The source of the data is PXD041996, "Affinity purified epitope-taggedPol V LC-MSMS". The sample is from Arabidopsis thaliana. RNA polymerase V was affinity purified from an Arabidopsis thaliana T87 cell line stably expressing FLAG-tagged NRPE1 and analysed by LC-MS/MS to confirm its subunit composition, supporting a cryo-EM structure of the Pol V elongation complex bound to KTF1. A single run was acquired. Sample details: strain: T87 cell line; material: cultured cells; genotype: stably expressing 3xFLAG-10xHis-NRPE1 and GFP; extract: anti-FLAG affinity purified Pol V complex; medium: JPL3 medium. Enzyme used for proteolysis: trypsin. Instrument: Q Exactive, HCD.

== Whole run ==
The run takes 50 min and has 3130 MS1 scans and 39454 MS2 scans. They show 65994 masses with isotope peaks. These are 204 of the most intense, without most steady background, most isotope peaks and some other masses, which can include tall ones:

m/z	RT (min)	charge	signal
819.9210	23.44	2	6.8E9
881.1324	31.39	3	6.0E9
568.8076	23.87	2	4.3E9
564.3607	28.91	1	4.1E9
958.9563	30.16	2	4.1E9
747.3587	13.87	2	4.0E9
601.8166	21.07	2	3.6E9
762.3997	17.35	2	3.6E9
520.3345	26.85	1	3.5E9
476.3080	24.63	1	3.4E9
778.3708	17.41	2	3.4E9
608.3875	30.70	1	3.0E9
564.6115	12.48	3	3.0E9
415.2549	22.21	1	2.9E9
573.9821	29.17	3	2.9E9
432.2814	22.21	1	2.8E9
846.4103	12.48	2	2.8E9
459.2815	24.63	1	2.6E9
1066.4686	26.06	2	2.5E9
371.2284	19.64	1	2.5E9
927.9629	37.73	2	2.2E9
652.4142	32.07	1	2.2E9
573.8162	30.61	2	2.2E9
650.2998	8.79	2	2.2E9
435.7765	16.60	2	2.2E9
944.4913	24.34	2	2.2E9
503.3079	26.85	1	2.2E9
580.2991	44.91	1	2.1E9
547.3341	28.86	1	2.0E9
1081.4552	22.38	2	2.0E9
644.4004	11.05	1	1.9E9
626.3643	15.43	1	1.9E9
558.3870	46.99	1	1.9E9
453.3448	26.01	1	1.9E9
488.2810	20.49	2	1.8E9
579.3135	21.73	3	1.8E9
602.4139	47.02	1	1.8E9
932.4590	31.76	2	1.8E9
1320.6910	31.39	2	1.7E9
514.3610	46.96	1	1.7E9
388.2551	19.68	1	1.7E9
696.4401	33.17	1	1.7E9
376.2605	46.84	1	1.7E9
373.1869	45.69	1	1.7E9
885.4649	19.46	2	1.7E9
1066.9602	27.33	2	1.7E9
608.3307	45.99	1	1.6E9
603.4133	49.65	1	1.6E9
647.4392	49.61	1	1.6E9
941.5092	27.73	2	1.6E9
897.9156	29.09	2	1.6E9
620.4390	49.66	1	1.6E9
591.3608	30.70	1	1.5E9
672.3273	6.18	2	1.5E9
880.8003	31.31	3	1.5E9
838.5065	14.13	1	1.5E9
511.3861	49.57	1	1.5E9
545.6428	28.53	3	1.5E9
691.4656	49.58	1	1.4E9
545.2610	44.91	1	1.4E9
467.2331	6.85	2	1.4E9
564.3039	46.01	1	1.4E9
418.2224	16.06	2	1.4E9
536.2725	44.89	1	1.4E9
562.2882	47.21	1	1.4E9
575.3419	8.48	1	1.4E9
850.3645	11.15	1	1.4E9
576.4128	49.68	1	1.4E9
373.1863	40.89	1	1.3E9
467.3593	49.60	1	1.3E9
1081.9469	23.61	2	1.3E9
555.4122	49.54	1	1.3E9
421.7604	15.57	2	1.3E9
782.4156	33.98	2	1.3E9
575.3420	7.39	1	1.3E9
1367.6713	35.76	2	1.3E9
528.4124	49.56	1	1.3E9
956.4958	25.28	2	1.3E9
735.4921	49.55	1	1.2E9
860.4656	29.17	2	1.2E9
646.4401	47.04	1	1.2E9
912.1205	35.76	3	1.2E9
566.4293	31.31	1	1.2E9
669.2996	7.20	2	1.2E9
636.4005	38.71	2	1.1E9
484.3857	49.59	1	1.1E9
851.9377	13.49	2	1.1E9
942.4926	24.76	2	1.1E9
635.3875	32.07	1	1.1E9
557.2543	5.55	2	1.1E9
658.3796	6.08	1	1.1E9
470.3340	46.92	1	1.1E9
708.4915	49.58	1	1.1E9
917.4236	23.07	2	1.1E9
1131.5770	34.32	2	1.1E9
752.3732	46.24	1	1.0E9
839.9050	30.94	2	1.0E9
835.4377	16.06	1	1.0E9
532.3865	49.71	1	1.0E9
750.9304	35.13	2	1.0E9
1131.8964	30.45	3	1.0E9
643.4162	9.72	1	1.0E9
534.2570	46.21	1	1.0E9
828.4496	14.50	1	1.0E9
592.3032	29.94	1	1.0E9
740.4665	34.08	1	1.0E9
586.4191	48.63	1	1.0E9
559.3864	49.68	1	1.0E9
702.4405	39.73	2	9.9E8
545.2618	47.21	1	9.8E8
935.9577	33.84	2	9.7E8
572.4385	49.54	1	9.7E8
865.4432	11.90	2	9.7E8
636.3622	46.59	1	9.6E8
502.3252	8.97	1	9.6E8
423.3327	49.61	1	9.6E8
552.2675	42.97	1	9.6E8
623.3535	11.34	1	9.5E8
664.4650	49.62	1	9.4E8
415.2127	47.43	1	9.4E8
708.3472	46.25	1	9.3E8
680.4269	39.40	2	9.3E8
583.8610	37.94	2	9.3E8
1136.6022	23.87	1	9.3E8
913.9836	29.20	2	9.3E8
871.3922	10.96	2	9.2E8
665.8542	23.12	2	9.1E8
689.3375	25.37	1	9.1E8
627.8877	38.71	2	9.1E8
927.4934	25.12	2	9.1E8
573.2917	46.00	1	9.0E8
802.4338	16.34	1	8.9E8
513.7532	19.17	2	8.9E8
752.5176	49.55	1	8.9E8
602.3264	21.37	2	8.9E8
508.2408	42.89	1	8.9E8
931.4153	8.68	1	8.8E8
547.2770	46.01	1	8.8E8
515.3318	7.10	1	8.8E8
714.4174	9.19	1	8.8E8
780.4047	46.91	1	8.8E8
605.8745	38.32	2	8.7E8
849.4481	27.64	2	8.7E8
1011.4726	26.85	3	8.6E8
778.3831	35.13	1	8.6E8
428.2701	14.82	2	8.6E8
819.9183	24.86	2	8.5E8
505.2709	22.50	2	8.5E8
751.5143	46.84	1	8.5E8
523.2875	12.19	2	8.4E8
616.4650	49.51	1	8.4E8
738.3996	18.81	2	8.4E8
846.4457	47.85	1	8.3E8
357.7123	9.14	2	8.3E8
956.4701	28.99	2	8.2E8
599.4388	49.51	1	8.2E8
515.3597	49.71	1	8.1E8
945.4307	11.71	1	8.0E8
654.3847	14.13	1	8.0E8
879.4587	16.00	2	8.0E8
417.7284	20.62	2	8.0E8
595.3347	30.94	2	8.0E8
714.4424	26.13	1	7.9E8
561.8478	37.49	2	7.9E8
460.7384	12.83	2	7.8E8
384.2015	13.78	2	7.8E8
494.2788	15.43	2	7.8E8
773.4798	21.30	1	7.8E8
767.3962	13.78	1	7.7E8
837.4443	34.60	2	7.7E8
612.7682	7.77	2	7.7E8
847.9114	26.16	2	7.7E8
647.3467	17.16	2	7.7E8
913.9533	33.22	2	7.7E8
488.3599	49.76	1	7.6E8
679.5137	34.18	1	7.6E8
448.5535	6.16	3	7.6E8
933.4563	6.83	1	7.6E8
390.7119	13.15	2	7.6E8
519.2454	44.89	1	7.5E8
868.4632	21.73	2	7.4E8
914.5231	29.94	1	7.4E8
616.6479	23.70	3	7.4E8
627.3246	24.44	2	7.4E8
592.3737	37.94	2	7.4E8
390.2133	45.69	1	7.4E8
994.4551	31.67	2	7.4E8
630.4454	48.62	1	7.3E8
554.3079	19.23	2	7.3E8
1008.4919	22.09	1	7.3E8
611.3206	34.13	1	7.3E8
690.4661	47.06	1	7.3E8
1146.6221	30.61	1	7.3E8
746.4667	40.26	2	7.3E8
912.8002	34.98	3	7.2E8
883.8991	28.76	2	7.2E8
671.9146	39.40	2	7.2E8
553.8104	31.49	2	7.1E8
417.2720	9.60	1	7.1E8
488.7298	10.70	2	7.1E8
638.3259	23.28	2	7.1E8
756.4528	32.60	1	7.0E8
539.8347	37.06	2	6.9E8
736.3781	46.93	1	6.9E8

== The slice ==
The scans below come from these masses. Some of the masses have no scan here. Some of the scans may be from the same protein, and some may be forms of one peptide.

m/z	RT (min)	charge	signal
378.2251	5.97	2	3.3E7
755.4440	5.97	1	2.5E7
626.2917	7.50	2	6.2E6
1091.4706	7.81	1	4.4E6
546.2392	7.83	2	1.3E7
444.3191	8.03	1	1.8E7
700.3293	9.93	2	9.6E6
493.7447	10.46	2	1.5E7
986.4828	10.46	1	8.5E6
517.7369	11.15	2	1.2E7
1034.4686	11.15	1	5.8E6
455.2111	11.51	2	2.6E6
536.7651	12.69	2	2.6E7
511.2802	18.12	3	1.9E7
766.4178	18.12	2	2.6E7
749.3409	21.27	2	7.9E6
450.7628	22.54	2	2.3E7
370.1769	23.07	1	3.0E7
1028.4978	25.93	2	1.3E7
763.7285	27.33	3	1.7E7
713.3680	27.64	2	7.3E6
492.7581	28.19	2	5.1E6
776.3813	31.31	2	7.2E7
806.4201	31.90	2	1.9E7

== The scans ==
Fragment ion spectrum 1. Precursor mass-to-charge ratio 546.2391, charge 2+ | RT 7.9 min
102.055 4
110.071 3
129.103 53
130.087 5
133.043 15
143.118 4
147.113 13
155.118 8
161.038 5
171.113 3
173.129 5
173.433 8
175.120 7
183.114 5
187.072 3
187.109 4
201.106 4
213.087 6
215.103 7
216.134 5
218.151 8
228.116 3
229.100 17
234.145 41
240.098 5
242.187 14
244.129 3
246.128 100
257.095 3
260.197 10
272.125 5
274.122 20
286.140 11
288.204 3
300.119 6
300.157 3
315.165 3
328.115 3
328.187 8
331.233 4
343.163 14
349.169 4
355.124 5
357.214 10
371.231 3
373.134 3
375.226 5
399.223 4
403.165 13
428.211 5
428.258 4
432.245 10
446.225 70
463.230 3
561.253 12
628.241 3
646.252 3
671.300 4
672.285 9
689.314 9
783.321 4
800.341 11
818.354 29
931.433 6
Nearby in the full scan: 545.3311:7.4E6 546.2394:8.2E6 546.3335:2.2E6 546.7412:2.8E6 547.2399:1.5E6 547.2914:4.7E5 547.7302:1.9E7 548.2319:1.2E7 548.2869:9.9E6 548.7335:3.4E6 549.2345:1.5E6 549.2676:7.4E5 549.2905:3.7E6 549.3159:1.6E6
Explained peaks:
- y1, 147.113
- y2, 234.145
- y3, 349.169
- y4, 446.225
- y5, 561.253
- y6, 689.314
- y7, 818.354
- y8, 931.433
- b2, 274.122
- b3, 403.165
- b5, 646.252
- y1-H2O, 129.103
- y1-NH3, 130.087
- y2-H2O, 216.134
- y4-H2O, 428.211
- y4-NH3(2+), 215.103
- y5-H2O(2+), 272.125
- y6-H2O, 671.300
- y6-NH3, 672.285
- y7-H2O, 800.341
- b5-H2O, 628.241
- a1, 133.043
- a2, 246.128
- int(DP), 213.087
- int(PDS), 300.119
- int(DPD), 328.115
- int(EQD-H2O), 355.124
- int(EQD), 373.134
- immonium E, 102.055
Putative IDs:
- C[Carbamidomethyl]LEQDPDSK, probability 99%
Source protein: S-adenosylmethionine synthase 2 (SAM2, P17562) (or a close relative)

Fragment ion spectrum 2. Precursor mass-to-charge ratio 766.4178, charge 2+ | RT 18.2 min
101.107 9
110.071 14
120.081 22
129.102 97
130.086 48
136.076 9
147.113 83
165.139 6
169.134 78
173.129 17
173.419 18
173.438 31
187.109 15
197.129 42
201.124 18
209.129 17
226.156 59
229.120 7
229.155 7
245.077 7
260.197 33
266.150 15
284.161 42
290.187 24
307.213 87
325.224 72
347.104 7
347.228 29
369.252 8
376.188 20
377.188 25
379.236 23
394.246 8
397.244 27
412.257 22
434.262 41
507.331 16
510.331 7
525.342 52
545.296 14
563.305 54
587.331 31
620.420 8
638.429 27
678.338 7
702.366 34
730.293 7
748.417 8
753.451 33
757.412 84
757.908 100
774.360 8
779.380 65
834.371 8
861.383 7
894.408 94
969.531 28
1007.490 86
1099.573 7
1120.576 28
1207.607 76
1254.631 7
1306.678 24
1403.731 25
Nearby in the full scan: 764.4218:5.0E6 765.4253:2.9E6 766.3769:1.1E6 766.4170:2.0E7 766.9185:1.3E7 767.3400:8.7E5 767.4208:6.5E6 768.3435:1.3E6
Explained peaks:
- y1, 147.113
- y2, 260.197
- y3, 347.228
- y4, 434.262
- y5, 563.305
- y6, 678.338
- y7, 779.380
- y8, 894.408
- y9, 1007.490
- y10, 1120.576
- y11, 1207.607
- y12, 1306.678
- y13, 1403.731
- y13(2+), 702.366
- b2, 226.156
- b3, 325.224
- b4, 412.257
- b5, 525.342
- b6, 638.429
- b7, 753.451
- b9, 969.531
- y1-H2O, 129.102
- y1-NH3, 130.086
- y5-H2O, 545.296
- b2-NH3, 209.129
- b3-H2O, 307.213
- b4-H2O, 394.246
- b5-H2O, 507.331
- b6-H2O, 620.420
- b12-H2O, 1254.631
- a1, 101.107
- precursor-H2O(2+), 757.412
- precursor-NH3(2+), 757.908
- int(PV-CO), 169.134
- int(SL-CO), 173.129
- int(VS), 187.109
- int(PV), 197.129
- int(SL), 201.124
- int(ID), 229.120
- int(DE), 245.077
- int(PVS-H2O), 266.150
- int(PVS), 284.161
- int(PVSL), 397.244
- int(PVSLI), 510.331
Putative IDs:
- KPVSLIDTDESSIK, probability 99%
Source protein: Spermidine synthase 2 (SPDSYN2, O48661)

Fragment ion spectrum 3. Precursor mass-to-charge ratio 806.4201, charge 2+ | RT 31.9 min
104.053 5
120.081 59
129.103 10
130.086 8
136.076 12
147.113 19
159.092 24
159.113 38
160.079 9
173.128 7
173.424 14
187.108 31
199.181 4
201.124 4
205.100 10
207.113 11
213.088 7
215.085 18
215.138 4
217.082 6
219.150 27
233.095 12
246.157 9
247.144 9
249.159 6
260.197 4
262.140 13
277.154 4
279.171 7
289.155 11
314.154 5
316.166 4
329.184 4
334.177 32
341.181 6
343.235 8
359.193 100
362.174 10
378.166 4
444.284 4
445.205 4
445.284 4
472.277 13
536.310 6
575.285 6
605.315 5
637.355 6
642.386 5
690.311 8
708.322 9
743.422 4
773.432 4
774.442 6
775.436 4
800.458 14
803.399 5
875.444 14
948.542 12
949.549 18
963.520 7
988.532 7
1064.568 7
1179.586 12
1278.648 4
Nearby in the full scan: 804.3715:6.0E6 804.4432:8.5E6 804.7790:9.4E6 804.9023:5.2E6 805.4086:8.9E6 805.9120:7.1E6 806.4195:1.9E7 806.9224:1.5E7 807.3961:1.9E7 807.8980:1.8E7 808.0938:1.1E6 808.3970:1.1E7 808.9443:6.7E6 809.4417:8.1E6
Explained peaks:
- y1, 147.113
- y2, 262.140
- y3, 359.193
- y4, 472.277
- y6, 642.386
- y7, 743.422
- y8, 800.458
- y9, 963.520
- y10, 1064.568
- y11, 1179.586
- y12, 1278.648
- b2, 187.108
- b3, 334.177
- y1-H2O, 129.103
- y1-NH3, 130.086
- y3-H2O, 341.181
- b3-H2O, 316.166
- a2, 159.113
- int(PD), 213.088
- int(DT), 217.082
- int(VF-CO), 219.150
- int(VF), 247.144
- int(GTGL), 329.184
- int(FVD), 362.174
- immonium F, 120.081
- immonium Y, 136.076
Putative IDs:
- SVFVDTYGTGLIPDK, probability 99%
Source protein: S-adenosylmethionine synthase 2 (SAM2, P17562)

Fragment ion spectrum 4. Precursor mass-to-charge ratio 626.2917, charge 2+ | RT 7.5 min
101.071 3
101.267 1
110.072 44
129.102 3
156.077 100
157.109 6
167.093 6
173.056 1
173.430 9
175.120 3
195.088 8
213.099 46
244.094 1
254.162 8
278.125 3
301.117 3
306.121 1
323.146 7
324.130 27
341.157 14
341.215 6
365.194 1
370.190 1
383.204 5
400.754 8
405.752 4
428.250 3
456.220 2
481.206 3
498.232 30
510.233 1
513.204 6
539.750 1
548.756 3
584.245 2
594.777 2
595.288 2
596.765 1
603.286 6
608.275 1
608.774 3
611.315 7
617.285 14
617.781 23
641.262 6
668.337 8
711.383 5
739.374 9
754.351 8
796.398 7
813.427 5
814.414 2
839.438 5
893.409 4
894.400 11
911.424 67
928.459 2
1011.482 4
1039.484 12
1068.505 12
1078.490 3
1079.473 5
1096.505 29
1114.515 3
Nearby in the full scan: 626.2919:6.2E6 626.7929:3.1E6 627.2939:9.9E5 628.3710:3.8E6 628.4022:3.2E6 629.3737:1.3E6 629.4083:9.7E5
Explained peaks:
- y1, 156.077
- y2, 213.099
- y3, 341.157
- y5, 513.204
- y6, 584.245
- y7, 641.262
- y8, 754.351
- b2, 254.162
- b3, 383.204
- b4, 498.232
- b5, 611.315
- b6, 668.337
- b7, 739.374
- b7(2+), 370.190
- b8, 796.398
- b9, 911.424
- b9(2+), 456.220
- b10, 1039.484
- b11, 1096.505
- b11(2+), 548.756
- y2-H2O, 195.088
- y3-H2O, 323.146
- y3-NH3, 324.130
- b3-H2O, 365.194
- b4-NH3, 481.206
- b9-H2O, 893.409
- b9-NH3, 894.400
- b11-H2O, 1078.490
- b11-NH3, 1079.473
- b11-H2O(2+), 539.750
- a7, 711.383
- a10, 1011.482
- a11, 1068.505
- precursor-H2O(2+), 617.285
- precursor-NH3(2+), 617.781
- int(GD), 173.056
- int(DQ), 244.094
- int(GDQ), 301.117
- immonium Q, 101.071
- immonium H, 110.072
Putative IDs:
- RPEDIGAGDQGH, probability 99%
Source protein: S-adenosylmethionine synthase 2 (SAM2, P17562)

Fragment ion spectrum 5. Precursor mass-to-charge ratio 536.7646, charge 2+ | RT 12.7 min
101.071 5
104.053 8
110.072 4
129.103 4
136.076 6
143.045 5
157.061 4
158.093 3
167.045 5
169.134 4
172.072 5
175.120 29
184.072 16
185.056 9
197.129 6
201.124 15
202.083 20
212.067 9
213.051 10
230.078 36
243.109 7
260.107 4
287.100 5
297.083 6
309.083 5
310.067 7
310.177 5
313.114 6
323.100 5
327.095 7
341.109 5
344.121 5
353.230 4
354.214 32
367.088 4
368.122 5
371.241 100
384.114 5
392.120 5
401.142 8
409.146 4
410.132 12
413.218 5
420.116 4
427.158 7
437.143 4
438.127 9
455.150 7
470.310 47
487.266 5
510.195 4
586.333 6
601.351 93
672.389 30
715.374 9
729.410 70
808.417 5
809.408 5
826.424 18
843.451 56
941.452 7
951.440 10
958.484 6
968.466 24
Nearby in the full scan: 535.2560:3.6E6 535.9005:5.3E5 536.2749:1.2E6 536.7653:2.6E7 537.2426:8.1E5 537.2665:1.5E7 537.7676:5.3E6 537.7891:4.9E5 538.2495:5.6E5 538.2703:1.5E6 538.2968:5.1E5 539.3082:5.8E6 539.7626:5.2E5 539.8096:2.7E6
Explained peaks:
- y1, 175.120
- y3, 371.241
- y4, 470.310
- y5, 601.351
- y6, 672.389
- y7, 729.410
- y8, 843.451
- y9, 958.484
- b2, 230.078
- b3, 344.121
- b4, 401.142
- y1-NH3, 158.093
- y3-H2O, 353.230
- y3-NH3, 354.214
- y8-NH3, 826.424
- y9-NH3, 941.452
- b2-H2O, 212.067
- b2-NH3, 213.051
- b3-NH3, 327.095
- b4-NH3, 384.114
- b5-NH3, 455.150
- a2, 202.083
- int(VP-CO), 169.134
- int(NG), 172.072
- int(VP), 197.129
- int(NGA), 243.109
- int(GAM), 260.107
- int(DNG), 287.100
- immonium M, 104.053
Putative IDs:
- NDNGAMVPVR, probability 99%
Source protein: S-adenosylmethionine synthase 2 (SAM2, P17562)

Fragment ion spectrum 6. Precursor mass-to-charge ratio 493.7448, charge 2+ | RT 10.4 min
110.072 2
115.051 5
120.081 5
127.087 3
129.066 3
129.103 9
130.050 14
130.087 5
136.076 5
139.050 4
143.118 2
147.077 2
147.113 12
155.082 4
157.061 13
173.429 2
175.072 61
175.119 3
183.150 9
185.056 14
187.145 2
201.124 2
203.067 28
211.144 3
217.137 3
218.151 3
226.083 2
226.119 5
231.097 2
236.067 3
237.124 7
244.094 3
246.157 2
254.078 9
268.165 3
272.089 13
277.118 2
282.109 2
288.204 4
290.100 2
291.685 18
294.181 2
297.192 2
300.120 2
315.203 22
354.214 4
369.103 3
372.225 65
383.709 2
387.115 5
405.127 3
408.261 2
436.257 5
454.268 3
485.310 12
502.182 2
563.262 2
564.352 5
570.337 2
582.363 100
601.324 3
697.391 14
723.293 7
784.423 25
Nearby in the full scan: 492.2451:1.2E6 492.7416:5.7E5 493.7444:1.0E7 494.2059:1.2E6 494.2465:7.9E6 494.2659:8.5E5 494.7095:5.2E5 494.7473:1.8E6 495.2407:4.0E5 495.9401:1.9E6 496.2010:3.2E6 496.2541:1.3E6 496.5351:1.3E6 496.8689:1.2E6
Explained peaks:
- y1, 147.113
- y2, 218.151
- y3, 315.203
- y4, 372.225
- y5, 485.310
- y6, 582.363
- y6(2+), 291.685
- y7, 697.391
- y8, 784.423
- b2, 203.067
- b3, 290.100
- b4, 405.127
- b5, 502.182
- y1-H2O, 129.103
- y1-NH3, 130.087
- y2-NH3, 201.124
- y3-H2O, 297.192
- y4-H2O, 354.214
- y8-H2O(2+), 383.709
- b2-H2O, 185.056
- b3-H2O, 272.089
- b4-H2O, 387.115
- a2, 175.072
- int(GP-CO), 127.087
- int(GP), 155.082
- int(PI-CO), 183.150
- int(PI), 211.144
- int(GPA), 226.119
- int(PIG), 268.165
- int(SDP-H2O), 282.109
- int(SDP), 300.120
- int(PIGPA), 436.257
Putative IDs:
- DSSDPIGPAK, probability 99%
Source protein: Spermidine synthase 2 (SPDSYN2, O48661) (or a close relative)

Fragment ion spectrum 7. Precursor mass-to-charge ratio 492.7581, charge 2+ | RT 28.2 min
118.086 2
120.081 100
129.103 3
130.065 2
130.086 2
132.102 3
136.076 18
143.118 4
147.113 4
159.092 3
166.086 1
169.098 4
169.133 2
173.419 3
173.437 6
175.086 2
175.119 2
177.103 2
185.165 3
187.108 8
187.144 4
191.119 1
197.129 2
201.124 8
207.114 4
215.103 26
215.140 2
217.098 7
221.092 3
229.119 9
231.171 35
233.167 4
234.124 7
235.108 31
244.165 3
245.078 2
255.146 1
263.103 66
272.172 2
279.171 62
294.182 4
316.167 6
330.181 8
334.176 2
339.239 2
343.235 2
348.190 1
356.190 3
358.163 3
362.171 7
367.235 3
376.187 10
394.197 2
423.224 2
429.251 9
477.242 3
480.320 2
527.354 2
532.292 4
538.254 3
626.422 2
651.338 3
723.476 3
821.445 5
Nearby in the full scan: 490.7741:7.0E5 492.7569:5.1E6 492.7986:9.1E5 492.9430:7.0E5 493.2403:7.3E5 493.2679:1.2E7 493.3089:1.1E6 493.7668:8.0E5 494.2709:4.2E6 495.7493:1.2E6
Explained peaks:
- y1, 147.113
- y2, 294.182
- y3, 423.224
- y4, 538.254
- y5, 651.338
- y7, 821.445
- b2, 221.092
- b3, 334.176
- y1-H2O, 129.103
- y1-NH3, 130.086
- b3-H2O, 316.167
- b4-H2O, 429.251
- int(IDE), 358.163
- immonium F, 120.081
- immonium Y, 136.076
Putative IDs:
- YGLIDEFK, probability 99%
Source protein: Xylose isomerase (XYLA, Q9FKK7)

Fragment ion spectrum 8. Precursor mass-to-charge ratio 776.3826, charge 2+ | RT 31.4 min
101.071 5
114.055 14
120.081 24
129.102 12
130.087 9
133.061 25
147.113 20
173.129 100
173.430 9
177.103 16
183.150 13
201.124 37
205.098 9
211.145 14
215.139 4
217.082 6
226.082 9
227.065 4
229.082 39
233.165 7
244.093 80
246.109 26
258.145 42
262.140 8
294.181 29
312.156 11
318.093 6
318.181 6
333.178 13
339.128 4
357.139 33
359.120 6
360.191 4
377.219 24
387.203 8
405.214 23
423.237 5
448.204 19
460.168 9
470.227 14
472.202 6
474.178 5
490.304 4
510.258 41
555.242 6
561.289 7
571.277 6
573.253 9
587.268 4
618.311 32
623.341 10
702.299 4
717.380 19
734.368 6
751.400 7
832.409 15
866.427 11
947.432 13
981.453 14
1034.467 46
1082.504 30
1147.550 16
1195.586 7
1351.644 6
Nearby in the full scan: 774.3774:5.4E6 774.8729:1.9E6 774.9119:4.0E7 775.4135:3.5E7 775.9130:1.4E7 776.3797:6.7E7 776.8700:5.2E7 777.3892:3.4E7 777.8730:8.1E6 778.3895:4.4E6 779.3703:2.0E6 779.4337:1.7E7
Explained peaks:
- y1, 147.113
- y2, 262.140
- y3, 333.178
- y4, 448.204
- y5, 561.289
- y6, 618.311
- y7, 717.380
- y8, 832.409
- y9, 947.432
- y10, 1034.467
- y11, 1147.550
- y13, 1351.644
- b2, 201.124
- b3, 258.145
- b4, 405.214
- y1-H2O, 129.102
- y1-NH3, 130.087
- b4-H2O, 387.203
- a2, 173.129
- a4, 377.219
- int(GF-CO), 177.103
- int(GF), 205.098
- int(SDD), 318.093
- int(IGF), 318.181
- immonium F, 120.081
Putative IDs:
- SIGFISDDVGLDADK, probability 99%
Source protein: S-adenosylmethionine synthase 2 (SAM2, P17562)

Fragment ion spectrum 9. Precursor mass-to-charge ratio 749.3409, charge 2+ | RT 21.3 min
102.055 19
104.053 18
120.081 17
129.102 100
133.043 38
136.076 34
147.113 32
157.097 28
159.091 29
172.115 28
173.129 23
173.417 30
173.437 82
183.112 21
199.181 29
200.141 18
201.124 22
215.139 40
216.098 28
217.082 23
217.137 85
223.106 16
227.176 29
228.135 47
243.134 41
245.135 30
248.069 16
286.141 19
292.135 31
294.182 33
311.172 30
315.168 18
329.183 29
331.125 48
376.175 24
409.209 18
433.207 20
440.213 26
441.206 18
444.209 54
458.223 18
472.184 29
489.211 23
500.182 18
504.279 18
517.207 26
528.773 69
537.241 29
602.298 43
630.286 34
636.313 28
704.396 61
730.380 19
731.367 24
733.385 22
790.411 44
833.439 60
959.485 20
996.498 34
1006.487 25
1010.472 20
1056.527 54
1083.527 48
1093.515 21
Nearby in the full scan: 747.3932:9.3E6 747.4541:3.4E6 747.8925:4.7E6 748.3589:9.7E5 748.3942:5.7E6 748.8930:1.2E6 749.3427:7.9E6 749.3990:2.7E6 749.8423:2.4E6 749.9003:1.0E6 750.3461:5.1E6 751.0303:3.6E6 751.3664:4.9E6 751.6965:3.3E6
Explained peaks:
- y1, 147.113
- y2, 294.182
- y3, 409.209
- y6, 733.385
- y7, 790.411
- y9, 1006.487
- y10, 1093.515
- b2, 245.135
- y1-H2O, 129.102
- a2, 217.137
- immonium E, 102.055
- immonium M, 104.053
- immonium F, 120.081
- immonium C(cam), 133.043
Putative IDs:
- MLC[Carbamidomethyl]SSEGPQVDFK, probability 95%
Source protein: Spermidine synthase 2 (SPDSYN2, O48661)

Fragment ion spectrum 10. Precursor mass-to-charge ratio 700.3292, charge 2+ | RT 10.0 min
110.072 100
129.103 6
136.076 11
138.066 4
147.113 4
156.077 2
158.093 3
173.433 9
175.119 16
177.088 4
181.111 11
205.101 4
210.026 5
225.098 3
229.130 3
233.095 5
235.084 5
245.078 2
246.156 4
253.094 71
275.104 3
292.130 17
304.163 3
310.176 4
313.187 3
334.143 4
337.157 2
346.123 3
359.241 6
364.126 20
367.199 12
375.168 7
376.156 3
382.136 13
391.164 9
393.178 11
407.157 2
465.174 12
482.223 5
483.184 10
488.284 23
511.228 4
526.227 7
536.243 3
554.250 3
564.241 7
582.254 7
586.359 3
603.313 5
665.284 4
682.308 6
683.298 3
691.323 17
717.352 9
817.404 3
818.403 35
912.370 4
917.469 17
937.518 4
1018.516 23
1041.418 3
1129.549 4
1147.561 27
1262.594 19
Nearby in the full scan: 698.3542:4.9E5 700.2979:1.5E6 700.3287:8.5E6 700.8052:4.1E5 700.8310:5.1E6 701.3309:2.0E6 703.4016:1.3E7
Explained peaks:
- y1, 175.119
- y2, 246.156
- y3, 359.241
- y4, 488.284
- y5, 603.313
- y6, 717.352
- y7, 818.403
- y8, 917.469
- y9, 1018.516
- y10, 1147.561
- y11, 1262.594
- b2, 253.094
- b3, 382.136
- b4, 483.184
- b5, 582.254
- b6, 683.298
- b8, 912.370
- b9, 1041.418
- y1-NH3, 158.093
- y2-NH3, 229.130
- y10-H2O, 1129.549
- b2-H2O, 235.084
- b3-H2O, 364.126
- b4-H2O, 465.174
- b5-H2O, 564.241
- b6-H2O, 665.284
- a2, 225.098
- precursor-H2O(2+), 691.323
- int(DE), 245.078
- int(DET), 346.123
- immonium H, 110.072
Putative IDs:
- HDETVTNDEIAR, probability 99%
Source protein: S-adenosylmethionine synthase 2 (SAM2, P17562) (or a close relative)

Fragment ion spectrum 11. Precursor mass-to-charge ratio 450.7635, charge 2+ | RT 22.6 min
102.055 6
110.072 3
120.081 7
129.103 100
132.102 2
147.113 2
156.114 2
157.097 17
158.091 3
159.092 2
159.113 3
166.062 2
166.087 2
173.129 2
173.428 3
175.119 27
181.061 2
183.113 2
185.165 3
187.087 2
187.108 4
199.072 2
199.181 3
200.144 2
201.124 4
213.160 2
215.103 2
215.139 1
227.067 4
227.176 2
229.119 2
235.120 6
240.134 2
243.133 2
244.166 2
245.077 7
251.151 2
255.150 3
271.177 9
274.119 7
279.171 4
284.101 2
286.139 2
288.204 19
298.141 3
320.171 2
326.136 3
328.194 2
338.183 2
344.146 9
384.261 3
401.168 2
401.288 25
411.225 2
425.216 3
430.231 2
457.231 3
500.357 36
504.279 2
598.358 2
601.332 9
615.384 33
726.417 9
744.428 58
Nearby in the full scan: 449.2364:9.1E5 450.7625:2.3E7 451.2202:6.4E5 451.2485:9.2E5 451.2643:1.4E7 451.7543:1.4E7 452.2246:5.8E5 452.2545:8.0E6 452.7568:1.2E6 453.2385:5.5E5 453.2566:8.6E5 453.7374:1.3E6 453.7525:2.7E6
Explained peaks:
- y1, 175.119
- y2, 288.204
- y3, 401.288
- y4, 500.357
- y5, 615.384
- y6, 744.428
- b2, 157.097
- b3, 286.139
- b4, 401.168
- y1-NH3, 158.091
- y2-NH3, 271.177
- y3-NH3, 384.261
- y5-NH3, 598.358
- a2, 129.103
- int(VI-CO), 185.165
- int(DV-CO), 187.108
- int(IL-CO), 199.181
- int(VE-CO), 201.124
- int(VI), 213.160
- int(DV), 215.103
- int(ED-H2O), 227.067
- int(IL), 227.176
- int(VE), 229.119
- int(ED), 245.077
- int(VED-H2O), 326.136
- int(VED), 344.146
- int(EDVI), 457.231
- immonium E, 102.055
Putative IDs:
- GVEDVILR, probability 99%
Source protein: Double-stranded DNA-binding family protein (PDCD5, F4I354)

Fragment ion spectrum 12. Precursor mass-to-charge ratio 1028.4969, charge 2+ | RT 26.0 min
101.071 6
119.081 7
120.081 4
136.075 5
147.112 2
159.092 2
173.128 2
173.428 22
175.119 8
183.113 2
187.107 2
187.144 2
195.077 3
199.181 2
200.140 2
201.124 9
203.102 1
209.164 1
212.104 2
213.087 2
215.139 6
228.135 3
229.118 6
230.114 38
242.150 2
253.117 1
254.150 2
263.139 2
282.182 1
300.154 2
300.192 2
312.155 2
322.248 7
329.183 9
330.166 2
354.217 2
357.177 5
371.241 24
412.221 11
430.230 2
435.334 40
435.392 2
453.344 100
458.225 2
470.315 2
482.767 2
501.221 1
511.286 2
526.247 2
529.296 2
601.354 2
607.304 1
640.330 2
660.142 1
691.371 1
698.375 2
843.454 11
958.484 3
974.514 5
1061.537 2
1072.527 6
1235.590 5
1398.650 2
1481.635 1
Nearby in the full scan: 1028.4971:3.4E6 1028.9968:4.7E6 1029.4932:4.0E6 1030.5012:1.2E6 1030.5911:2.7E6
Relative to scan 5, the neutral mass is about 983.46 Da heavier. Recurring here: that scan's y1, y3, y4, y5, y8 and y9.
Explained peaks:
- y1, 175.119
- y3, 371.241
- y4, 470.315
- y5, 601.354
- y8, 843.454
- y9, 958.484
- y10, 1072.527
- y11, 1235.590
- y12, 1398.650
- b2, 230.114
- b3, 329.183
- b4, 430.230
- b5, 529.296
- y3-NH3, 354.217
- b2-H2O, 212.104
- b2-NH3, 213.087
- b3-NH3, 312.155
- b4-H2O, 412.221
- b5-H2O, 511.286
- b6-H2O, 640.330
- int(VTV-H2O), 282.182
- int(VTV), 300.192
- int(TVE), 330.166
- immonium Q, 101.071
- immonium Y, 136.075
Putative IDs:
- TQVTVEYYNDNGAMVPVR, probability 99%
Source protein: S-adenosylmethionine synthase 2 (SAM2, P17562)

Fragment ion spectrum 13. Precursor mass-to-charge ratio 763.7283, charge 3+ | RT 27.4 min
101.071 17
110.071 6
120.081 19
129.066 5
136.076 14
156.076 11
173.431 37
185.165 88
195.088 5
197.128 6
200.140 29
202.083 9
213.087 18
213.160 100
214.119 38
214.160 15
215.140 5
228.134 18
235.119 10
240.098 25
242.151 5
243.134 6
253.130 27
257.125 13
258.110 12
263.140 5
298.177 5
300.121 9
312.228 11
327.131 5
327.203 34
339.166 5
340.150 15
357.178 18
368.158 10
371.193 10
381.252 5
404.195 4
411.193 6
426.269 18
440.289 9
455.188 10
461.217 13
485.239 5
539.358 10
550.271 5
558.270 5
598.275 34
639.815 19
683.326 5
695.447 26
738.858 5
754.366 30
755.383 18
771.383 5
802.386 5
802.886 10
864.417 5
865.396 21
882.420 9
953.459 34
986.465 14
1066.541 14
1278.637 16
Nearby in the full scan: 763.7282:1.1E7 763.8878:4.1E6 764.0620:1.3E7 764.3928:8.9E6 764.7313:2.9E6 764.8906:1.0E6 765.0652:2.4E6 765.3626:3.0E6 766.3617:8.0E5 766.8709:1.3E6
Explained peaks:
- y3, 404.195
- y4, 461.217
- y5, 598.275
- y7, 754.366
- y8, 882.420
- y9, 953.459
- y10, 1066.541
- y12, 1278.637
- y12(2+), 639.815
- y13(2+), 683.326
- b2, 213.160
- b3, 312.228
- b4, 426.269
- b5, 539.358
- y8-H2O, 864.417
- y8-NH3, 865.396
- y14-NH3(2+), 738.858
- y15-H2O(2+), 802.386
- y15-NH3(2+), 802.886
- a2, 185.165
- int(HG), 195.088
- int(NI-CO), 200.140
- int(PD), 213.087
- int(VN), 214.119
- int(IE-CO), 215.140
- int(NI), 228.134
- int(EQ-H2O), 240.098
- int(IE), 243.134
- int(QQ), 257.125
- int(EQ), 258.110
- int(SPD), 300.121
- int(LVN), 327.203
- int(NIE-H2O), 339.166
- int(NIE), 357.178
- int(IEQ), 371.193
- int(LVNI), 440.289
- int(NIEQ), 485.239
- immonium Q, 101.071
- immonium H, 110.071
- immonium F, 120.081
Putative IDs:
- VLVNIEQQSPDIAQGVHGHFT, probability 99%
Source protein: S-adenosylmethionine synthase 2 (SAM2, P17562) (or a close relative)

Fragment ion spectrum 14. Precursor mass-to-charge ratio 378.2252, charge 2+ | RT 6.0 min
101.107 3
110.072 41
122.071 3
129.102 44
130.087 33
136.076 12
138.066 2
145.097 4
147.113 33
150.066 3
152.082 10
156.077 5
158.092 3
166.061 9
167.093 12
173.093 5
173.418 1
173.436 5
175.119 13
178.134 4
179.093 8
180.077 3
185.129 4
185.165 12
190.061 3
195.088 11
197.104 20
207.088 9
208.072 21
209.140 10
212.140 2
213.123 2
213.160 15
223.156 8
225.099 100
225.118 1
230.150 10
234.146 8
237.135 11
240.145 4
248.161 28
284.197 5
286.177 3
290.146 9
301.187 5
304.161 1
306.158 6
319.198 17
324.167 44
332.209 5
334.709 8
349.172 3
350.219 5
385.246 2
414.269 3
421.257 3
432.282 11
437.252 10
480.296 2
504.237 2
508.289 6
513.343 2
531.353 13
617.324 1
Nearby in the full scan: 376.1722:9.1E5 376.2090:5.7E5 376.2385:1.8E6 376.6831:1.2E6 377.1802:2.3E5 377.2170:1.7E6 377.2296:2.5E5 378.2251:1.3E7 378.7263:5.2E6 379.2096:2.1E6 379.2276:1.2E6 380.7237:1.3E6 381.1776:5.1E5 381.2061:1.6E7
Explained peaks:
- y1, 147.113
- y2, 248.161
- y3, 319.198
- y4, 432.282
- y5, 531.353
- y6(2+), 334.709
- b2, 225.099
- b3, 324.167
- b4, 437.252
- b5, 508.289
- y1-H2O, 129.102
- y1-NH3, 130.087
- y2-H2O, 230.150
- y3-H2O, 301.187
- y4-H2O, 414.269
- y5-H2O, 513.343
- b2-H2O, 207.088
- b3-H2O, 306.158
- a2, 197.104
- a5, 480.296
- int(AT-CO), 145.097
- int(AT), 173.093
- int(LA), 185.129
- int(VL-CO), 185.165
- int(HV-CO), 209.140
- int(VL), 213.160
- int(HV), 237.135
- int(VLA), 284.197
- int(LAT), 286.177
- int(HVL), 350.219
- int(VLAT), 385.246
- int(HVLA), 421.257
- immonium K, 101.107
- immonium H, 110.072
Putative IDs:
- SHVLATK, probability 99%
Source protein: S-adenosylmethionine synthase 2 (SAM2, P17562) (or a close relative)

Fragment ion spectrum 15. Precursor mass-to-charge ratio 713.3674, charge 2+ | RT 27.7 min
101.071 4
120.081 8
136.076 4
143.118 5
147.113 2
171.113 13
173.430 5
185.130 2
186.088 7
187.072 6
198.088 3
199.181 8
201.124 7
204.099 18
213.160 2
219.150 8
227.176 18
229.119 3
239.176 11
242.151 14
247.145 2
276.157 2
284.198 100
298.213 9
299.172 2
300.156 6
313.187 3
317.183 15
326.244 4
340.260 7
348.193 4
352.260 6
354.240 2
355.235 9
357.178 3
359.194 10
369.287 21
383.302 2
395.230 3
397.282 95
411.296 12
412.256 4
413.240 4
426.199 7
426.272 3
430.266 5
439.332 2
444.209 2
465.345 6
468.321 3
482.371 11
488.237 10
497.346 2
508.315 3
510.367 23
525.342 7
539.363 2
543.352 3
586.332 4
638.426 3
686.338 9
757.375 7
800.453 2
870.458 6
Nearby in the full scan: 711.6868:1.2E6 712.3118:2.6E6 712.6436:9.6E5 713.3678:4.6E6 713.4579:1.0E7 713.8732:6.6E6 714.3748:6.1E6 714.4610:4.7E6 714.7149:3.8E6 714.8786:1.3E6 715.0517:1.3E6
Explained peaks: no assignments
Putative IDs: no peptide assigned

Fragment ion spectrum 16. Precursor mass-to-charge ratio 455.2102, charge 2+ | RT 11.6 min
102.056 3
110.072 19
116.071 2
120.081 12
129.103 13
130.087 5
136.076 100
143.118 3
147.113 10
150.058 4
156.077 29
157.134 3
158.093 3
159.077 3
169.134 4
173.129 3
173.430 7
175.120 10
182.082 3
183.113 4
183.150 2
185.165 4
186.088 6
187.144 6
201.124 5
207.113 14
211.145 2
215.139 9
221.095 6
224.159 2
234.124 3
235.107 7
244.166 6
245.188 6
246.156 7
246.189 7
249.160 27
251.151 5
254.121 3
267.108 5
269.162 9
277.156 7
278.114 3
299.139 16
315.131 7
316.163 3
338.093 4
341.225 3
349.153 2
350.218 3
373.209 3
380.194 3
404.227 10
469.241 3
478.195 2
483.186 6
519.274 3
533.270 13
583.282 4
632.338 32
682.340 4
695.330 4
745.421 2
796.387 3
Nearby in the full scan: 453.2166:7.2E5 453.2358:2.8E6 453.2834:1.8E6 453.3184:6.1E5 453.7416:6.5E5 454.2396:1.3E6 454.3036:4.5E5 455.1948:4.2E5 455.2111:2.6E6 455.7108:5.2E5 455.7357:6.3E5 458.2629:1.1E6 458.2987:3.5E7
Explained peaks:
- y1, 156.077
- y2, 269.162
- y4, 469.241
- y5, 583.282
- y2-H2O, 251.151
- y3-H2O, 380.194
- a2, 299.139
- int(NAE), 315.131
- int(YNA), 349.153
- int(YNAE), 478.195
- immonium E, 102.056
- immonium H, 110.072
- immonium Y, 136.076
Putative IDs:
- YYNAEIH, probability 50%
Source protein: Spermidine synthase 2 (SPDSYN2, O48661), if the peptide is right

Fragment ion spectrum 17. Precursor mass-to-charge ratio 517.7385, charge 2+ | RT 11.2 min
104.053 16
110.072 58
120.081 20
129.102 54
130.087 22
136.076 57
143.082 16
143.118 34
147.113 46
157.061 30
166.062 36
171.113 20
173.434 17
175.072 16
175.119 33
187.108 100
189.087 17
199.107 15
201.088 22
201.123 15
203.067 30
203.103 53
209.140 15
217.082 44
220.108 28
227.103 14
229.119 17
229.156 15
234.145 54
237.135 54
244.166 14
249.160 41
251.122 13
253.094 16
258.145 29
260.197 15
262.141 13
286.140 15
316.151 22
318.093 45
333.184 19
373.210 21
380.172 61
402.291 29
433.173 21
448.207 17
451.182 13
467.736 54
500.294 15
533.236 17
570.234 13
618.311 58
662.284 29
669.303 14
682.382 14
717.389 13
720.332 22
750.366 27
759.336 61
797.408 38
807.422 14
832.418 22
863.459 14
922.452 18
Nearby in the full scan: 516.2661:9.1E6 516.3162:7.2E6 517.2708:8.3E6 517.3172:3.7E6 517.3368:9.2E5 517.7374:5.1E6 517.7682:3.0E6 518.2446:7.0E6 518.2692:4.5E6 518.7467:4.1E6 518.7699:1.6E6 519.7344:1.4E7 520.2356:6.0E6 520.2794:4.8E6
Against scan 8, this peptide measures about 517.29 Da lighter. Shared peaks include that scan's y1, y2, y4, y6, y7 and y8.
Explained peaks:
- y1, 147.113
- y2, 262.141
- y4, 448.207
- y6, 618.311
- y7, 717.389
- y8, 832.418
- b2, 203.067
- b3, 318.093
- y1-H2O, 129.102
- y1-NH3, 130.087
- y3-NH3, 316.151
- a2, 175.072
Putative IDs:
- SDDVGLDADK, probability 99%
Source protein: S-adenosylmethionine synthase 2 (SAM2, P17562) (or a close relative)

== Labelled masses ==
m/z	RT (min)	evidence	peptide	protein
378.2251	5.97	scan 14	SHVLATK	SAM2 (or a close relative)
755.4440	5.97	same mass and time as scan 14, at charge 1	SHVLATK	SAM2 (or a close relative)
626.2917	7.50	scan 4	RPEDIGAGDQGH	SAM2
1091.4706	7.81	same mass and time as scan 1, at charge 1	C[Carbamidomethyl]LEQDPDSK	SAM2 (or a close relative)
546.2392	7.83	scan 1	C[Carbamidomethyl]LEQDPDSK	SAM2 (or a close relative)
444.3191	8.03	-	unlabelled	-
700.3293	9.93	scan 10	HDETVTNDEIAR	SAM2 (or a close relative)
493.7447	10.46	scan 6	DSSDPIGPAK	SPDSYN2 (or a close relative)
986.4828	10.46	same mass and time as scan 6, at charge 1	DSSDPIGPAK	SPDSYN2 (or a close relative)
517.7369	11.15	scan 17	SDDVGLDADK	SAM2 (or a close relative)
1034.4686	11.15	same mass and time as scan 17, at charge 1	SDDVGLDADK	SAM2 (or a close relative)
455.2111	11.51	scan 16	YYNAEIH (uncertain)	SPDSYN2, if the peptide is right
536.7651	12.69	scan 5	NDNGAMVPVR	SAM2
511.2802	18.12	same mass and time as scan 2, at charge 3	KPVSLIDTDESSIK	SPDSYN2
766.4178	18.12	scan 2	KPVSLIDTDESSIK	SPDSYN2
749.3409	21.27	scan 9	MLC[Carbamidomethyl]SSEGPQVDFK	SPDSYN2
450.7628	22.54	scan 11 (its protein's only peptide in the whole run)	GVEDVILR	PDCD5 (rests on one peptide)
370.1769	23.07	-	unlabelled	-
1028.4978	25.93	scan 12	TQVTVEYYNDNGAMVPVR	SAM2
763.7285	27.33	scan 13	VLVNIEQQSPDIAQGVHGHFT	SAM2 (or a close relative)
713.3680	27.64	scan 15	unlabelled	-
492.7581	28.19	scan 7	YGLIDEFK	XYLA
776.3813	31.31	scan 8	SIGFISDDVGLDADK	SAM2
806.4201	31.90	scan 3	SVFVDTYGTGLIPDK	SAM2

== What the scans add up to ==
- Scans 1, 3, 4, 5, 8, 10, 12, 13, 14 and 17: 10 peptides of S-adenosylmethionine synthase 2 (SAM2, P17562). These scans cover residues 31-39, 75-89, 92-112, 114-125, 141-147, 170-187, 197-208 and 317-331 of its 393 residues. 5 of the peptides could also come from a close relative.
- Scans 2, 6 and 9: 3 peptides of Spermidine synthase 2 (SPDSYN2, O48661). These scans cover residues 205-214 and 282-308 of its 340 residues. 1 of the peptides could also come from a close relative. Scan 16 may belong here too.